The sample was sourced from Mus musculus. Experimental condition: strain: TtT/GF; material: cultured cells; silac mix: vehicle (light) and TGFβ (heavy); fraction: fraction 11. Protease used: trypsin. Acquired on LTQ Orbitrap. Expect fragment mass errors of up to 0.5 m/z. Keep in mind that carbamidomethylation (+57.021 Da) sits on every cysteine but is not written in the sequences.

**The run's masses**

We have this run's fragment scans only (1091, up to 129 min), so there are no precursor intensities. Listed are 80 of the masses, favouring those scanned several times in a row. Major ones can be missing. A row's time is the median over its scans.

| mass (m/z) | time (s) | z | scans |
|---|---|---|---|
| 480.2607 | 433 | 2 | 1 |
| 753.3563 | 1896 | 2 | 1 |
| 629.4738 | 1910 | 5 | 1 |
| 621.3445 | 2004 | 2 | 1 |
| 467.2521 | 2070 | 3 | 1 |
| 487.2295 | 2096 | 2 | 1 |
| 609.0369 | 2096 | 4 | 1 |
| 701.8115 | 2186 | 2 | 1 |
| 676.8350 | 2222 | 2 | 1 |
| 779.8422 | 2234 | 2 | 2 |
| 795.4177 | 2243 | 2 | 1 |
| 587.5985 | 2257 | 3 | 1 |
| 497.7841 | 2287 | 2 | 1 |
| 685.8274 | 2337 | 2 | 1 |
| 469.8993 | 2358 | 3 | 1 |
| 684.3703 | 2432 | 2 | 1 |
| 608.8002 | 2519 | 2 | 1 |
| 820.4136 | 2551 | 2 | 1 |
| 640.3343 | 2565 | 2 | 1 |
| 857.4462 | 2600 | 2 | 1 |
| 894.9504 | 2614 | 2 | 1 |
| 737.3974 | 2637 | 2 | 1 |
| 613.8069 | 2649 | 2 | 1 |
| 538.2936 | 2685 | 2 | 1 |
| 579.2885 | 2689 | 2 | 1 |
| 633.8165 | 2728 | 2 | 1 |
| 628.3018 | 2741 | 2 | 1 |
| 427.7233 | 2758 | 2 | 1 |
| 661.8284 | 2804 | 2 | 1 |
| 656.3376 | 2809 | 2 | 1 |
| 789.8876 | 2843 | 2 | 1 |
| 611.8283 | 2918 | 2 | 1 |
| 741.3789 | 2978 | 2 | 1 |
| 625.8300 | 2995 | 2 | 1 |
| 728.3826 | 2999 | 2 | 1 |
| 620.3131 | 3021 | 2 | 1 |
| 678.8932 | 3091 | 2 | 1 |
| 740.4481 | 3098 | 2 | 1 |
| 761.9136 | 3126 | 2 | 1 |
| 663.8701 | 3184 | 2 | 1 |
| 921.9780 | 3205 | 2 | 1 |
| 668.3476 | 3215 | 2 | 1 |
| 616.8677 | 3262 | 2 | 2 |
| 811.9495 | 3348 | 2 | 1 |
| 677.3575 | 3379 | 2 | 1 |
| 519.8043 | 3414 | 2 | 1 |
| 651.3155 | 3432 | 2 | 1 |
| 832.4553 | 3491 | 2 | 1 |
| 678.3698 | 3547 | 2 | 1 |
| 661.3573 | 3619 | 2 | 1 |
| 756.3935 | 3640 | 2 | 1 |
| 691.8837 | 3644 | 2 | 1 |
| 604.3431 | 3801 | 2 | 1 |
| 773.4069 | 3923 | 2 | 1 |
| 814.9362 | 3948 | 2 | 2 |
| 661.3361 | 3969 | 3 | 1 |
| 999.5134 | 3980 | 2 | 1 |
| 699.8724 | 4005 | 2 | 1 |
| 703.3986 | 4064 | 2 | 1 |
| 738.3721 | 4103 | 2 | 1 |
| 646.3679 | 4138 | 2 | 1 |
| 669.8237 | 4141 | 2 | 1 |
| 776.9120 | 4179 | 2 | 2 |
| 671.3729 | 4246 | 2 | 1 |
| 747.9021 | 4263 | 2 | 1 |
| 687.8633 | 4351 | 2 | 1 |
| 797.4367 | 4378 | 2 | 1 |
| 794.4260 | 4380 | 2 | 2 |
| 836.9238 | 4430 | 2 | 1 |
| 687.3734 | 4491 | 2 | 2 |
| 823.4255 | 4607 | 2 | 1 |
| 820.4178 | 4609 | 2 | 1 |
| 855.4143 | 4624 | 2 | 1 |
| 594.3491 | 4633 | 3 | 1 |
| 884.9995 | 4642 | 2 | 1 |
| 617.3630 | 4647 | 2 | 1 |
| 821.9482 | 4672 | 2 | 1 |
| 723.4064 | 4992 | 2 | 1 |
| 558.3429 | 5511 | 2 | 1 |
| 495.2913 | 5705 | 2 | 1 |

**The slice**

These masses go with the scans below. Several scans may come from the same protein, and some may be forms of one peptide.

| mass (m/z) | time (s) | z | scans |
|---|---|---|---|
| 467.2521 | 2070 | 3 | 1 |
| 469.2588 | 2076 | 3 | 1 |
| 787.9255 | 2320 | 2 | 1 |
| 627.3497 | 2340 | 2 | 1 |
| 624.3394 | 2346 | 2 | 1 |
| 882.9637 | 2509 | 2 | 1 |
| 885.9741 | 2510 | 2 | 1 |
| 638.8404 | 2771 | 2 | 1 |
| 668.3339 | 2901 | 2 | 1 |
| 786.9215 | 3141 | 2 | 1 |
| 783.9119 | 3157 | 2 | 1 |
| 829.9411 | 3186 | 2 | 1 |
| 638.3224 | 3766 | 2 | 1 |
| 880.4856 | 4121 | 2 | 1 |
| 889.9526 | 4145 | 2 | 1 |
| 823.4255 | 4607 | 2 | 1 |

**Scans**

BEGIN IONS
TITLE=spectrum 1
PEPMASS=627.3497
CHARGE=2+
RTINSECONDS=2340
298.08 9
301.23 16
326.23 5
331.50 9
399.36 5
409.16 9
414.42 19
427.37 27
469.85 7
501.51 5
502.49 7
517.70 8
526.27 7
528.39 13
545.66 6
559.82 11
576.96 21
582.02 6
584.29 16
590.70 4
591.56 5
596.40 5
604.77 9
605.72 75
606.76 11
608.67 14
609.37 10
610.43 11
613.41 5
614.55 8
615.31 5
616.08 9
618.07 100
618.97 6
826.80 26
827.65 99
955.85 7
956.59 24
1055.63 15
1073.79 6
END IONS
Annotated peaks:
502.49 → y4
827.65 → y7 +PEV
956.59 → y8 +E
576.96 → y10 2+ +PV
298.08 → b3 +TPV
427.37 → b4 +E
1073.79 → b10
469.85 → y8-H2O 2+
409.16 → b4-H2O
399.36 → a4
301.23 → y2-NH3 or y5 2+
414.42 → y7 2+ or y3-NH3
528.39 → y9 2+ or b10-H2O 2+
1055.63 → y9 or b10-H2O
618.07 → precursor-H2O 2+
Call: TPVEPEVAIHR[Label:13C(6)]
Chance of being right: 0.99
Competing matches: n/a
Protein: Small ribosomal subunit protein uS10 (Rps20, P60867)

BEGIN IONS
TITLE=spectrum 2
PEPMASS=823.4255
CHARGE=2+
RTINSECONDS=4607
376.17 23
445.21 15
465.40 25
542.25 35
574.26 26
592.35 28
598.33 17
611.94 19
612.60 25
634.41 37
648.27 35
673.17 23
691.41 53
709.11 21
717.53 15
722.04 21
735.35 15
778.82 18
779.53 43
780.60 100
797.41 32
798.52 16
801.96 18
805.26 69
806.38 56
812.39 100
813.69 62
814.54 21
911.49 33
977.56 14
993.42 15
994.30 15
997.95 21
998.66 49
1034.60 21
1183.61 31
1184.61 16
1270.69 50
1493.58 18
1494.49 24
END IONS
Annotated peaks:
465.40 → y4
612.60 → y5 +F
812.39 → y7 +SL
911.49 → y8 +V
998.66 → y9 +S
1183.61 → y11 +GQ
592.35 → y11 2+
1270.69 → y12 +S
717.53 → y13 2+ +Y
376.17 → b3 +DPY
648.27 → b6 +SGQ
735.35 → b7 +S
1034.60 → b10 +VSL
1493.58 → b14
445.21 → b4-H2O
1184.61 → y11 isotope
Call: DPYSGQSVSLFQALK[Label:13C(6)]
Chance of being right: 0.99
Competing matches: n/a
Protein: Plectin (Plec, Q9QXS1)

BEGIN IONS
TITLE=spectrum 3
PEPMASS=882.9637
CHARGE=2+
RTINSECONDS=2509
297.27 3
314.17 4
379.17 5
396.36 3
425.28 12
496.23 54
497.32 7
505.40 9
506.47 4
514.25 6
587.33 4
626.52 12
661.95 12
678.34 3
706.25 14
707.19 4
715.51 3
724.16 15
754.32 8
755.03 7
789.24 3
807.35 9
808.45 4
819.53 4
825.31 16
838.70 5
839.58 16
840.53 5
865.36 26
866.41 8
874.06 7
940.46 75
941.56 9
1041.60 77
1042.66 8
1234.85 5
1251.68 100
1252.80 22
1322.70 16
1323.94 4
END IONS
Annotated peaks:
587.33 → y6
715.51 → y7 +Q
940.46 → y9 +PQ
1041.60 → y10 +T
1251.68 → y12 +PI
626.52 → y12 2+
1322.70 → y13 +A
661.95 → y13 2+
754.32 → y15 2+ +GQ
514.25 → b5
724.16 → b7 +PI
825.31 → b8 +T
314.17 → y3-NH3
297.27 → b3-H2O
425.28 → b4-H2O
496.23 → b5-H2O
706.25 → b7-H2O
807.35 → b8-H2O
874.06 → precursor-H2O 2+
941.56 → y9 isotope
1042.66 → y10 isotope
1252.80 → y12 isotope
Call: EQGQAPITPQQGQALAK
Chance of being right: 0.90
Competing matches: n/a
Protein: Rho-related GTP-binding protein RhoG (Rhog, P84096)

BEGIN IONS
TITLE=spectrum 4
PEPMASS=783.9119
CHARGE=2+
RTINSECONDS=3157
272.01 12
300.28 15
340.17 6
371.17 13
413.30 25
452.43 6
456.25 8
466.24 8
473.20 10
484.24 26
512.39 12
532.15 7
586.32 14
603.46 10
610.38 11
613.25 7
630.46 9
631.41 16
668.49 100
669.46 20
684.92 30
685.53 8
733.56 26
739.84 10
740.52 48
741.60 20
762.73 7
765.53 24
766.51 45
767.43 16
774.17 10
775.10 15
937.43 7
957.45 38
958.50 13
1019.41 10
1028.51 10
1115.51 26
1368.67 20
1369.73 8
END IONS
Annotated peaks:
630.46 → y5
957.45 → y8 +PTE
1028.51 → y9 +A
1115.51 → y10 +S
1368.67 → y13 +PGV
684.92 → y13 2+
733.56 → y14 2+ +P
610.38 → b7
937.43 → b10 +PTE
613.25 → y5-NH3
775.10 → precursor-H2O 2+
958.50 → y8 isotope
1369.73 → y13 isotope
Call: TPPGVSAPTEPLLCK
Chance of being right: 0.90
Competing matches: n/a
Protein: RNA-binding motif, single-stranded-interacting protein 1 (Rbms1, Q91W59)

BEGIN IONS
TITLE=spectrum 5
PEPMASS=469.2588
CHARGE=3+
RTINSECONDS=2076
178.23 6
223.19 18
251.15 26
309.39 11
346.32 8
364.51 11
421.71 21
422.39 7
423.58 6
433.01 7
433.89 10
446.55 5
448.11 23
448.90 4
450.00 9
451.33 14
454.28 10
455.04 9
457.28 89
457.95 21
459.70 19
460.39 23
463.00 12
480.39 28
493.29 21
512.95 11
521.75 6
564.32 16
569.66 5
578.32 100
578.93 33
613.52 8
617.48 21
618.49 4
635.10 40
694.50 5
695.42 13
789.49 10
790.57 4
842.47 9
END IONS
Annotated peaks:
480.39 → y4
617.48 → y5 +H
309.39 → y5 2+
842.47 → y7 +PQ
421.71 → y7 2+
457.28 → y8 2+ +A
521.75 → y9 2+ +E
578.32 → y10 2+ +L
635.10 → y11 2+ +I
251.15 → b2 +HI
493.29 → b4 +LE
564.32 → b5 +A
789.49 → b7 +PQ
613.52 → b11 2+
512.95 → y9-H2O 2+
346.32 → b3-H2O
223.19 → a2
364.51 → y6-H2O 2+ or b3
618.49 → y5 isotope
790.57 → b7 isotope
Call: HILEAPQHGLER[Label:13C(6)]
Chance of being right: 0.99
Competing matches: n/a
Protein: FGFR1 oncogene partner 2 homolog (Fgfr1op2, Q9CRA9)

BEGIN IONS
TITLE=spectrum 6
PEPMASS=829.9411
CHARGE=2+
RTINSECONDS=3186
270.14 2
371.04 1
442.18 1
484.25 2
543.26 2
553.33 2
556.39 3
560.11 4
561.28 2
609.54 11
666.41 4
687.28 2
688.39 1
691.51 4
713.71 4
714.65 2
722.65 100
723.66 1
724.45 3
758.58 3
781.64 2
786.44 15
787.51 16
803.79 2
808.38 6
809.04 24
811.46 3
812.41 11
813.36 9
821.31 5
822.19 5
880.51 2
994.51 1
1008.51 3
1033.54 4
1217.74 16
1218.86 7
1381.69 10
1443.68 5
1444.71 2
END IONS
Annotated peaks:
724.45 → y6
1033.54 → y9 +PVL
1217.74 → y11 +PS
609.54 → y11 2+
1443.68 → y13 +PE
722.65 → y13 2+
786.44 → y14 2+ +Q
442.18 → b4
822.19 → b8
1218.86 → y11 isotope
1444.71 → y13 isotope
Call: SQPEPSPVLSQLSQR[Label:13C(6)]
Chance of being right: 0.99
Competing matches: n/a
Protein: Ubiquitin-associated protein 2 (Ubap2, Q91VX2)

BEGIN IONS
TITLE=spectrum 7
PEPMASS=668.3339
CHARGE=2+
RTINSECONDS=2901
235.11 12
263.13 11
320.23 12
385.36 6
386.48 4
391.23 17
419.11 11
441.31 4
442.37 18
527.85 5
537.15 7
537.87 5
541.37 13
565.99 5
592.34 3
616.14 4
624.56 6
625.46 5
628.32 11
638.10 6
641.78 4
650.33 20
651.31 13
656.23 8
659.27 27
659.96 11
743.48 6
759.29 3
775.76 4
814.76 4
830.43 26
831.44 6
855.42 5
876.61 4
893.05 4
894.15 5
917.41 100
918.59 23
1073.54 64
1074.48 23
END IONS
Annotated peaks:
385.36 → y3 +GFR[Label:13C(6)]
442.37 → y4 +G
541.37 → y5 +V
628.32 → y6 +S
743.48 → y7 +D
830.43 → y8 +S
917.41 → y9 +S
1073.54 → y11 +GV
263.13 → b2 +YV
320.23 → b3 +G
419.11 → b4 +V
876.61 → b9-H2O
235.11 → a2
391.23 → a4
659.27 → precursor-H2O 2+
831.44 → y8 isotope
918.59 → y9 isotope
1074.48 → y11 isotope
Call: YVGVSSDSVGGFR[Label:13C(6)]
Chance of being right: 0.99
Competing matches: n/a
Protein: Clathrin interactor 1 (Clint1, Q99KN9)

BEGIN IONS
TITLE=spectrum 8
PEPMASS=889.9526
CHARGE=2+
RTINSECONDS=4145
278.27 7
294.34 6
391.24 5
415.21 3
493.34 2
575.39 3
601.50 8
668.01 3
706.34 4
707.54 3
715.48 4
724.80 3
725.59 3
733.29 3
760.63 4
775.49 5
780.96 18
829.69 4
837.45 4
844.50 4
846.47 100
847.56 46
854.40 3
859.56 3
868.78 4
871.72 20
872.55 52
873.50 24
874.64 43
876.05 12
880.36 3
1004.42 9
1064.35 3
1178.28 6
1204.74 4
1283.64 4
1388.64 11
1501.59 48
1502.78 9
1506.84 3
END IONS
Annotated peaks:
278.27 → y2 +PR[Label:13C(6)]
391.24 → y3 +I
601.50 → y5 +PI
715.48 → y6 +N
844.50 → y7 +E
1004.42 → y8 +C
1204.74 → y10 +SI
780.96 → y13 2+ +PVC
415.21 → b4
575.39 → b5 +C
775.49 → b7 +SI
1064.35 → b9 +CE
1388.64 → b12 +NPI
1501.59 → b13 +I
1502.78 → b13 isotope
Call: FAPVCSICENPIIPR[Label:13C(6)]
Chance of being right: 0.99
Competing matches: n/a
Protein: Filamin-binding LIM protein 1 (Fblim1, Q71FD7)

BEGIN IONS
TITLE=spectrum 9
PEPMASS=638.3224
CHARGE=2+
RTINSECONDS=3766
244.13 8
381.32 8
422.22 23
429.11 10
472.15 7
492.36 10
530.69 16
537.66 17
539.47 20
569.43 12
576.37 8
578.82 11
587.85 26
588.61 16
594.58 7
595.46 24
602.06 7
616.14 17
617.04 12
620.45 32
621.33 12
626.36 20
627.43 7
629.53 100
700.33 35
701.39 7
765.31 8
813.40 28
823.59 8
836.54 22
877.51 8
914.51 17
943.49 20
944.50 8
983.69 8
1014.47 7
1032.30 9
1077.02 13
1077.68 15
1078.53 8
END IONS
Annotated peaks:
422.22 → y4
569.43 → y5 +F
700.33 → y6 +M
813.40 → y7 +I
914.51 → y8 +T
1077.68 → y9 +Y
539.47 → y9 2+
587.85 → y10 2+ +P
576.37 → b5
578.82 → y10-H2O 2+
629.53 → precursor-H2O 2+
701.39 → y6 isotope
1078.53 → y9 isotope
Call: TPYTIMFGPDK[Label:13C(6)]
Chance of being right: 0.99
Competing matches: n/a
Protein: Calnexin (Canx, P35564)

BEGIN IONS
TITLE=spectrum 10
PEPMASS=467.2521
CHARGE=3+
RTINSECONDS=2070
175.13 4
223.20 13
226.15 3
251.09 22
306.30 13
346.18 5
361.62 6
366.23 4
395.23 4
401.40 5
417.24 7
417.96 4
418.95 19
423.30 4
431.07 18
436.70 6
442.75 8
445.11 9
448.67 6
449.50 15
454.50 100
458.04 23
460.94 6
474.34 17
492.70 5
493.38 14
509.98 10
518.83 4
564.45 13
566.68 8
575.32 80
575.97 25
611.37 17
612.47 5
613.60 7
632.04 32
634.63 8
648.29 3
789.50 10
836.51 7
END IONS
Compared with scan 5, this peptide measures about 6.02 Da lighter. The peaks in common include scan 5's b2, b4, b5, b7 and b11 2+. Moved by the same mass, divided by the ion's charge: scan 5's y4 to 474.34, y5 to 611.37, y5 2+ to 306.30, y7 to 836.51, y7 2+ to 418.95.
Annotated peaks:
175.13 → y1 +R
417.24 → y3 +LE
474.34 → y4 +G
611.37 → y5 +H
306.30 → y5 2+
836.51 → y7 +PQ
418.95 → y7 2+
454.50 → y8 2+ +A
518.83 → y9 2+ +E
575.32 → y10 2+ +L
632.04 → y11 2+ +I
251.09 → b2 +HI
493.38 → b4 +LE
564.45 → b5 +A
789.50 → b7 +PQ
395.23 → b7 2+
613.60 → b11 2+
509.98 → y9-H2O 2+
223.20 → a2
612.47 → y5 isotope
Call: HILEAPQHGLER
Chance of being right: 0.99
Competing matches: n/a
Protein: FGFR1 oncogene partner 2 homolog (Fgfr1op2, Q9CRA9)

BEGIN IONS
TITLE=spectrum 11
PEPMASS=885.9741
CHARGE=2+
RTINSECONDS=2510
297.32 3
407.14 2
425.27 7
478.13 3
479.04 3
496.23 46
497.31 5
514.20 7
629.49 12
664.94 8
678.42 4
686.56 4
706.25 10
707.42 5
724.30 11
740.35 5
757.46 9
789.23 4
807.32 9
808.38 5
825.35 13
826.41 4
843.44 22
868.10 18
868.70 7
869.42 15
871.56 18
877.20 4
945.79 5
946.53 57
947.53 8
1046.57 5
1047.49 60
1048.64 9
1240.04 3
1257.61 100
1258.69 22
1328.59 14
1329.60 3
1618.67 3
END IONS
Compared with scan 3, the neutral mass is about 6.02 Da heavier. Recurring here: that scan's b5, b7 and b8. Moved by the same mass, divided by the ion's charge: scan 3's y9 to 946.53, y10 to 1047.49, y12 to 1257.61, y12 2+ to 629.49, y13 to 1328.59.
Annotated peaks:
946.53 → y9
1047.49 → y10 +T
1257.61 → y12 +PI
629.49 → y12 2+
1328.59 → y13 +A
664.94 → y13 2+
757.46 → y15 2+ +GQ
514.20 → b5
724.30 → b7 +PI
825.35 → b8 +T
1618.67 → b16
496.23 → b5-H2O
706.25 → b7-H2O
807.32 → b8-H2O
497.31 → b5-H2O isotope
826.41 → b8 isotope
947.53 → y9 isotope
1048.64 → y10 isotope
1258.69 → y12 isotope
1329.60 → y13 isotope
Call: EQGQAPITPQQGQALAK[Label:13C(6)]
Chance of being right: 0.90
Competing matches: n/a
Protein: Rho-related GTP-binding protein RhoG (Rhog, P84096)

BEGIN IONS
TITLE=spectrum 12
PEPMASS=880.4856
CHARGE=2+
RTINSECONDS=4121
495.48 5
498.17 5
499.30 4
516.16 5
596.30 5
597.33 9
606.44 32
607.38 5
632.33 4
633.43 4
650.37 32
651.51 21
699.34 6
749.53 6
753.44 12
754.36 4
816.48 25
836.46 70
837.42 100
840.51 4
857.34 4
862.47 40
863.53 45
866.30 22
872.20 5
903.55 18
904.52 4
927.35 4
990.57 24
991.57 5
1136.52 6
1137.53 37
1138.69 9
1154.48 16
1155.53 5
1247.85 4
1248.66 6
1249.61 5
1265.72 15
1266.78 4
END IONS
Annotated peaks:
606.44 → y6
816.48 → y8 +PL
903.55 → y9 +S
990.57 → y10 +S
1137.53 → y11 +F
1265.72 → y12 +Q
633.43 → y12 2+
857.34 → b8
1154.48 → b11 +SPL
1248.66 → y12-NH3
753.44 → b7-NH3
840.51 → b8-NH3
607.38 → y6 isotope
754.36 → b7-NH3 isotope
904.52 → y9 isotope
991.57 → y10 isotope
1138.69 → y11 isotope
1155.53 → b11 isotope
1249.61 → y12-NH3 isotope
1266.78 → y12 isotope
Call: APLNVQFSSPLPGEAVK[Label:13C(6)]
Chance of being right: 0.90
Competing matches: n/a
Protein: Filamin-B (Flnb, Q80X90)

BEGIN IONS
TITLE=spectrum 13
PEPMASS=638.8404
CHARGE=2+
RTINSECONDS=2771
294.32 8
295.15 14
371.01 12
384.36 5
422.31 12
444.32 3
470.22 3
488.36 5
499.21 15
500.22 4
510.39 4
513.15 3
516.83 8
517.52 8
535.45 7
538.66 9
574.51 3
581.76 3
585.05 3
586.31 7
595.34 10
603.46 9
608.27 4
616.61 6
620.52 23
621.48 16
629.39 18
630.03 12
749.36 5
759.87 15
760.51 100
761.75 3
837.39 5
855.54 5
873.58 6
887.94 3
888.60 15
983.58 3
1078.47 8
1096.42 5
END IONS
Annotated peaks:
294.32 → y2 +IR[Label:13C(6)]
422.31 → y3 +Q
535.45 → y4 +L
760.51 → y6 +PQ
888.60 → y7 +Q
510.39 → y8 2+ +M
574.51 → y10 2+ +AG
855.54 → b8
983.58 → b9 +Q
517.52 → y4-H2O
499.21 → b5-H2O
837.39 → b8-H2O
586.31 → a6
630.03 → precursor-H2O 2+
Call: EAGMQPQLQIR[Label:13C(6)]
Chance of being right: 0.99
Competing matches: n/a
Protein: Hypoxia up-regulated protein 1 (Hyou1, Q9JKR6)

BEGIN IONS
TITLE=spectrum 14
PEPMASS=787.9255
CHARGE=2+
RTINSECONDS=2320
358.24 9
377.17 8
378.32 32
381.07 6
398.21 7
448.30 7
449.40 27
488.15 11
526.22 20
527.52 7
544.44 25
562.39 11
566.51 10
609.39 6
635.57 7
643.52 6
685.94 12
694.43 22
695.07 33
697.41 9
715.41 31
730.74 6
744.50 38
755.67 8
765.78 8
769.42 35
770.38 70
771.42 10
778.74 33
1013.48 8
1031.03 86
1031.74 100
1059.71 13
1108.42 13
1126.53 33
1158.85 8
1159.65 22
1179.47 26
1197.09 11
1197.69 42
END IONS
Annotated peaks:
378.32 → y3 +PQK[Label:13C(6)]
449.40 → y4 +A
562.39 → y5 +I
1031.74 → y10
1159.65 → y11 +Q
695.07 → y13 2+ +TQ
744.50 → y14 2+ +V
1013.48 → b10
1126.53 → b11 +I
1197.69 → b12 +A
643.52 → y6-H2O
635.57 → y12-H2O 2+
685.94 → y13-H2O 2+
398.21 → b4-H2O
526.22 → b5-H2O
527.52 → b5-NH3
544.44 → b5 or y5-H2O
778.74 → precursor-H2O 2+
Call: SVTQQPGSEVIAPQK[Label:13C(6)]
Chance of being right: 0.99
Competing matches: n/a
Protein: Valine--tRNA ligase (Vars1, Q9Z1Q9)

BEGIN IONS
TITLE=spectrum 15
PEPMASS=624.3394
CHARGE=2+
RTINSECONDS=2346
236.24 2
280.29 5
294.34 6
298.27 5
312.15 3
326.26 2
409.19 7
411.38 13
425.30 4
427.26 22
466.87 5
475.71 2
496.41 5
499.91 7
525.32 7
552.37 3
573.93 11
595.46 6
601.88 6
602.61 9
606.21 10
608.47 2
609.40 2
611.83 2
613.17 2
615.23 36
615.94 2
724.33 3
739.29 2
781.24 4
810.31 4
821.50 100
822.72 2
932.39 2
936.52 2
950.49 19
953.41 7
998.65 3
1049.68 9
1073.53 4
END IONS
Against scan 1, the neutral mass is about 6.02 Da lighter. The peaks in common include scan 1's b4 and b10. Moved by the same mass, divided by the ion's charge: scan 1's y4 to 496.41, y7 to 821.50, y8 to 950.49, y10 2+ to 573.93.
Annotated peaks:
312.15 → y2 +HR
425.30 → y3 +I
496.41 → y4 +A
595.46 → y5 +V
821.50 → y7 +PE
411.38 → y7 2+
950.49 → y8 +E
1049.68 → y9 +V
525.32 → y9 2+
573.93 → y10 2+ +P
427.26 → b4
936.52 → b9
1073.53 → b10 +H
294.34 → y2-H2O
932.39 → y8-H2O
280.29 → b3-H2O
409.19 → b4-H2O
615.23 → precursor-H2O 2+
Call: TPVEPEVAIHR
Chance of being right: 0.99
Competing matches: n/a
Protein: Small ribosomal subunit protein uS10 (Rps20, P60867)

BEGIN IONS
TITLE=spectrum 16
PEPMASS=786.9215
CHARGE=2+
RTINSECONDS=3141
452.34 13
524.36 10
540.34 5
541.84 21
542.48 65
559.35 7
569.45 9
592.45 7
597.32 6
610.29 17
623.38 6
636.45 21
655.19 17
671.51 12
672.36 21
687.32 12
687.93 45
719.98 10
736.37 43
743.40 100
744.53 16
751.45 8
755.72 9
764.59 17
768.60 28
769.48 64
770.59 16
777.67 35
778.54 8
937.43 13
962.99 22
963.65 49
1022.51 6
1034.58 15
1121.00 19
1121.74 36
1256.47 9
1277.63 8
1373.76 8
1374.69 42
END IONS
Against scan 4, the neutral mass is about 6.02 Da heavier. Recurring here: that scan's b7 and b10. Shifted by that mass, divided by the ion's charge: scan 4's y5 to 636.45, y8 to 963.65, y10 to 1121.74, y13 to 1374.69, y13 2+ to 687.93.
Annotated peaks:
636.45 → y5
963.65 → y8 +PTE
1121.74 → y10 +SA
1277.63 → y12 +GV
1374.69 → y13 +P
687.93 → y13 2+
736.37 → y14 2+ +P
452.34 → b5
610.29 → b7 +SA
937.43 → b10 +PTE
592.45 → b7-H2O
1034.58 → y9 or b11
777.67 → precursor-H2O 2+
Call: TPPGVSAPTEPLLCK[Label:13C(6)]
Chance of being right: 0.99
Competing matches: n/a
Protein: RNA-binding motif, single-stranded-interacting protein 1 (Rbms1, Q91W59)

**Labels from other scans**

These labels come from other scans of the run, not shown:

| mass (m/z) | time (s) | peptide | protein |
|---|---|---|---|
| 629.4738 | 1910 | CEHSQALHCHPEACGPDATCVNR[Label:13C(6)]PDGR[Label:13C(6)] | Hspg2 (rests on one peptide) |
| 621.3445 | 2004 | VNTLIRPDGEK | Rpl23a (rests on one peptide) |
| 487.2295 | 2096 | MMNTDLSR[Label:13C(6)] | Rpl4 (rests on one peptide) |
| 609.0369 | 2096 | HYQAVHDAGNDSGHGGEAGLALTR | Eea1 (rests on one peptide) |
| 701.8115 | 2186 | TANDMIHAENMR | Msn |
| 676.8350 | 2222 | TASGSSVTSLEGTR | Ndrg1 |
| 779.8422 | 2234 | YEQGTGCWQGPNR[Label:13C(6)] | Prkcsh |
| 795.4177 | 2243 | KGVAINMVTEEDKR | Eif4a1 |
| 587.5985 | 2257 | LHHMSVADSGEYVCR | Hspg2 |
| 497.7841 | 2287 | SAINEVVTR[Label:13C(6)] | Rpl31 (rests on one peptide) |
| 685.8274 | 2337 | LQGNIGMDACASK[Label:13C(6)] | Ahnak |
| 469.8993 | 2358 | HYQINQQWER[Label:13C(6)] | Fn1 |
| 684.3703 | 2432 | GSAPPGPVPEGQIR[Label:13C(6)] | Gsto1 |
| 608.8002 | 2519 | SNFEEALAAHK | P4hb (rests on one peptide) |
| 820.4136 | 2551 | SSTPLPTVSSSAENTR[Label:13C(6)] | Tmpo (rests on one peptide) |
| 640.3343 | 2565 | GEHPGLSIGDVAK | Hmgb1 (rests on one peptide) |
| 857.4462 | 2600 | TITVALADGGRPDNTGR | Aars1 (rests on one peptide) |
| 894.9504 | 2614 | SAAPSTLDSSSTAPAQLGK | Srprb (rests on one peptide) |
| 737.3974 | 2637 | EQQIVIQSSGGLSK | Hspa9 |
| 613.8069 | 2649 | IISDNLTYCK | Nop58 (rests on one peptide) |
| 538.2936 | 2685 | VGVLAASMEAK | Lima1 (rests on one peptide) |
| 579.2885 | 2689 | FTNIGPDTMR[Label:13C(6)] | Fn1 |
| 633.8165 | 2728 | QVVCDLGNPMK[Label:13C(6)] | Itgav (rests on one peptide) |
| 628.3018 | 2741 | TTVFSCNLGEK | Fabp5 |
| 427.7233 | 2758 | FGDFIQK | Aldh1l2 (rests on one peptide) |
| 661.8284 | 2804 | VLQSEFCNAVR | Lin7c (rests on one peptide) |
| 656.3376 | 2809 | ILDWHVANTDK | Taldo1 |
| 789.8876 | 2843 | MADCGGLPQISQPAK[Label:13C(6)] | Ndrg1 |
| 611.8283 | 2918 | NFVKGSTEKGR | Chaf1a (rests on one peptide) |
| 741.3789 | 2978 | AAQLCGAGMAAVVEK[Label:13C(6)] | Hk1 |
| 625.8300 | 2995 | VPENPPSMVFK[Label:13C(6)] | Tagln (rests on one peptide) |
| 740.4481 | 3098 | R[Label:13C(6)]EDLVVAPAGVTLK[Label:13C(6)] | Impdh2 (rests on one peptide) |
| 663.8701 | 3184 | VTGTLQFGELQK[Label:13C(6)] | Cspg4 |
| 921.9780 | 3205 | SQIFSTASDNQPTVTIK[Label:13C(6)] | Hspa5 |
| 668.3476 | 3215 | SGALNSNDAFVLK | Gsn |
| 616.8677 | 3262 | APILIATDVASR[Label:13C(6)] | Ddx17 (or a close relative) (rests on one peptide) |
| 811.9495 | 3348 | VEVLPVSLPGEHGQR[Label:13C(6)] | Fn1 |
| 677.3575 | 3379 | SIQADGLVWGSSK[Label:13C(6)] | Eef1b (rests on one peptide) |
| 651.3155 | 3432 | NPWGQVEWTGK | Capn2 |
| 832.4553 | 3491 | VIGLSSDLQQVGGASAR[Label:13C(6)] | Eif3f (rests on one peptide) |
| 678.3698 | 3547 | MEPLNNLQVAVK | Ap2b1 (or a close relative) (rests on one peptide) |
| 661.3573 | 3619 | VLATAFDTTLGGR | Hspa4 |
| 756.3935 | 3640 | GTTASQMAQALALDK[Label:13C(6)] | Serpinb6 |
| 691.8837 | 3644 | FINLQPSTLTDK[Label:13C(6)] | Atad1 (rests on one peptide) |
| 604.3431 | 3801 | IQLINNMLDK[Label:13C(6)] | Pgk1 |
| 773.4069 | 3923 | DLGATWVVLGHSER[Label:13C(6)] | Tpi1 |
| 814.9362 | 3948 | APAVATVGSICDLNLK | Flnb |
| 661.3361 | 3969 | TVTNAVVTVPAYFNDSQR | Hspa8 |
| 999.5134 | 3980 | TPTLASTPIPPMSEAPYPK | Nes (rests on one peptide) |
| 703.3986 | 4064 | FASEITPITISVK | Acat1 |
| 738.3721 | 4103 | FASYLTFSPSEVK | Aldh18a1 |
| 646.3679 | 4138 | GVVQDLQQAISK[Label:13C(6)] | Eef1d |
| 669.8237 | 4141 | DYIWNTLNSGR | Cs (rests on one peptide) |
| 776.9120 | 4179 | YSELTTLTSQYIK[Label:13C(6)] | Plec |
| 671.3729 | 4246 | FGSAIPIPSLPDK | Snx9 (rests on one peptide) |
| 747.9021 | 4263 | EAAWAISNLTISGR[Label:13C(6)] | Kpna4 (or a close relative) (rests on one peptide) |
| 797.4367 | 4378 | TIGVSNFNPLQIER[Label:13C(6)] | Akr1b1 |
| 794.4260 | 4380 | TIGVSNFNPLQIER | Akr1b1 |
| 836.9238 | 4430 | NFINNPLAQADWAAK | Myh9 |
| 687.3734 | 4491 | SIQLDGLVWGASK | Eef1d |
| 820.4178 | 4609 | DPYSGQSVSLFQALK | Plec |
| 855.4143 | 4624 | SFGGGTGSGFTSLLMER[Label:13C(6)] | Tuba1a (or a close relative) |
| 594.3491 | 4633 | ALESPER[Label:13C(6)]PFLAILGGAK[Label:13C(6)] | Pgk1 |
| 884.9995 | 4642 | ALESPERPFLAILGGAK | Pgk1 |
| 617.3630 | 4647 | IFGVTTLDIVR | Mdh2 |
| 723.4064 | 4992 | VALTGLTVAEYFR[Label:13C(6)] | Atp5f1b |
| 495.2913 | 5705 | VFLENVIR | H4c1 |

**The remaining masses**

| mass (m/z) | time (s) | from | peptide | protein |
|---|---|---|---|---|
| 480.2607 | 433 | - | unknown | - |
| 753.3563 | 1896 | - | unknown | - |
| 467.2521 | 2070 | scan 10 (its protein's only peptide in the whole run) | HILEAPQHGLER | Fgfr1op2 (rests on one peptide) |
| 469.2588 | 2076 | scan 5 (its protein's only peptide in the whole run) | HILEAPQHGLER[Label:13C(6)] | Fgfr1op2 (rests on one peptide) |
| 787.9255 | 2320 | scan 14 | SVTQQPGSEVIAPQK[Label:13C(6)] | Vars1 |
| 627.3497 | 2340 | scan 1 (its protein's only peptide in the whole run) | TPVEPEVAIHR[Label:13C(6)] | Rps20 (rests on one peptide) |
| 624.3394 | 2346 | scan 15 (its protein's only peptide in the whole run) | TPVEPEVAIHR | Rps20 (rests on one peptide) |
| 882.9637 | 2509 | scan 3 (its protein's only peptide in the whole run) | EQGQAPITPQQGQALAK | Rhog (rests on one peptide) |
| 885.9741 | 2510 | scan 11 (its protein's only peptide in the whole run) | EQGQAPITPQQGQALAK[Label:13C(6)] | Rhog (rests on one peptide) |
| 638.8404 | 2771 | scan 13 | EAGMQPQLQIR[Label:13C(6)] | Hyou1 |
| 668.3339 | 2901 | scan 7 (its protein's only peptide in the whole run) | YVGVSSDSVGGFR[Label:13C(6)] | Clint1 (rests on one peptide) |
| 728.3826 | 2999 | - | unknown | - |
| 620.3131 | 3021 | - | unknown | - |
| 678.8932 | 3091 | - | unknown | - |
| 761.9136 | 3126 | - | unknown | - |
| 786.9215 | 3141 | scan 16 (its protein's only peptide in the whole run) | TPPGVSAPTEPLLCK[Label:13C(6)] | Rbms1 (rests on one peptide) |
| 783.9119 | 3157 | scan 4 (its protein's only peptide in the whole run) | TPPGVSAPTEPLLCK | Rbms1 (rests on one peptide) |
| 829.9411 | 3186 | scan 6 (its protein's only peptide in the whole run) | SQPEPSPVLSQLSQR[Label:13C(6)] | Ubap2 (rests on one peptide) |
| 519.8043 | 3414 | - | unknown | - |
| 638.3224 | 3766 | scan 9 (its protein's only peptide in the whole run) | TPYTIMFGPDK[Label:13C(6)] | Canx (rests on one peptide) |
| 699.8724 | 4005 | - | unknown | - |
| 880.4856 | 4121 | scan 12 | APLNVQFSSPLPGEAVK[Label:13C(6)] | Flnb |
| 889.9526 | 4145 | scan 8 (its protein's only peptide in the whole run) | FAPVCSICENPIIPR[Label:13C(6)] | Fblim1 (rests on one peptide) |
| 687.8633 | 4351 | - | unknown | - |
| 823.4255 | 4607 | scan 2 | DPYSGQSVSLFQALK[Label:13C(6)] | Plec |
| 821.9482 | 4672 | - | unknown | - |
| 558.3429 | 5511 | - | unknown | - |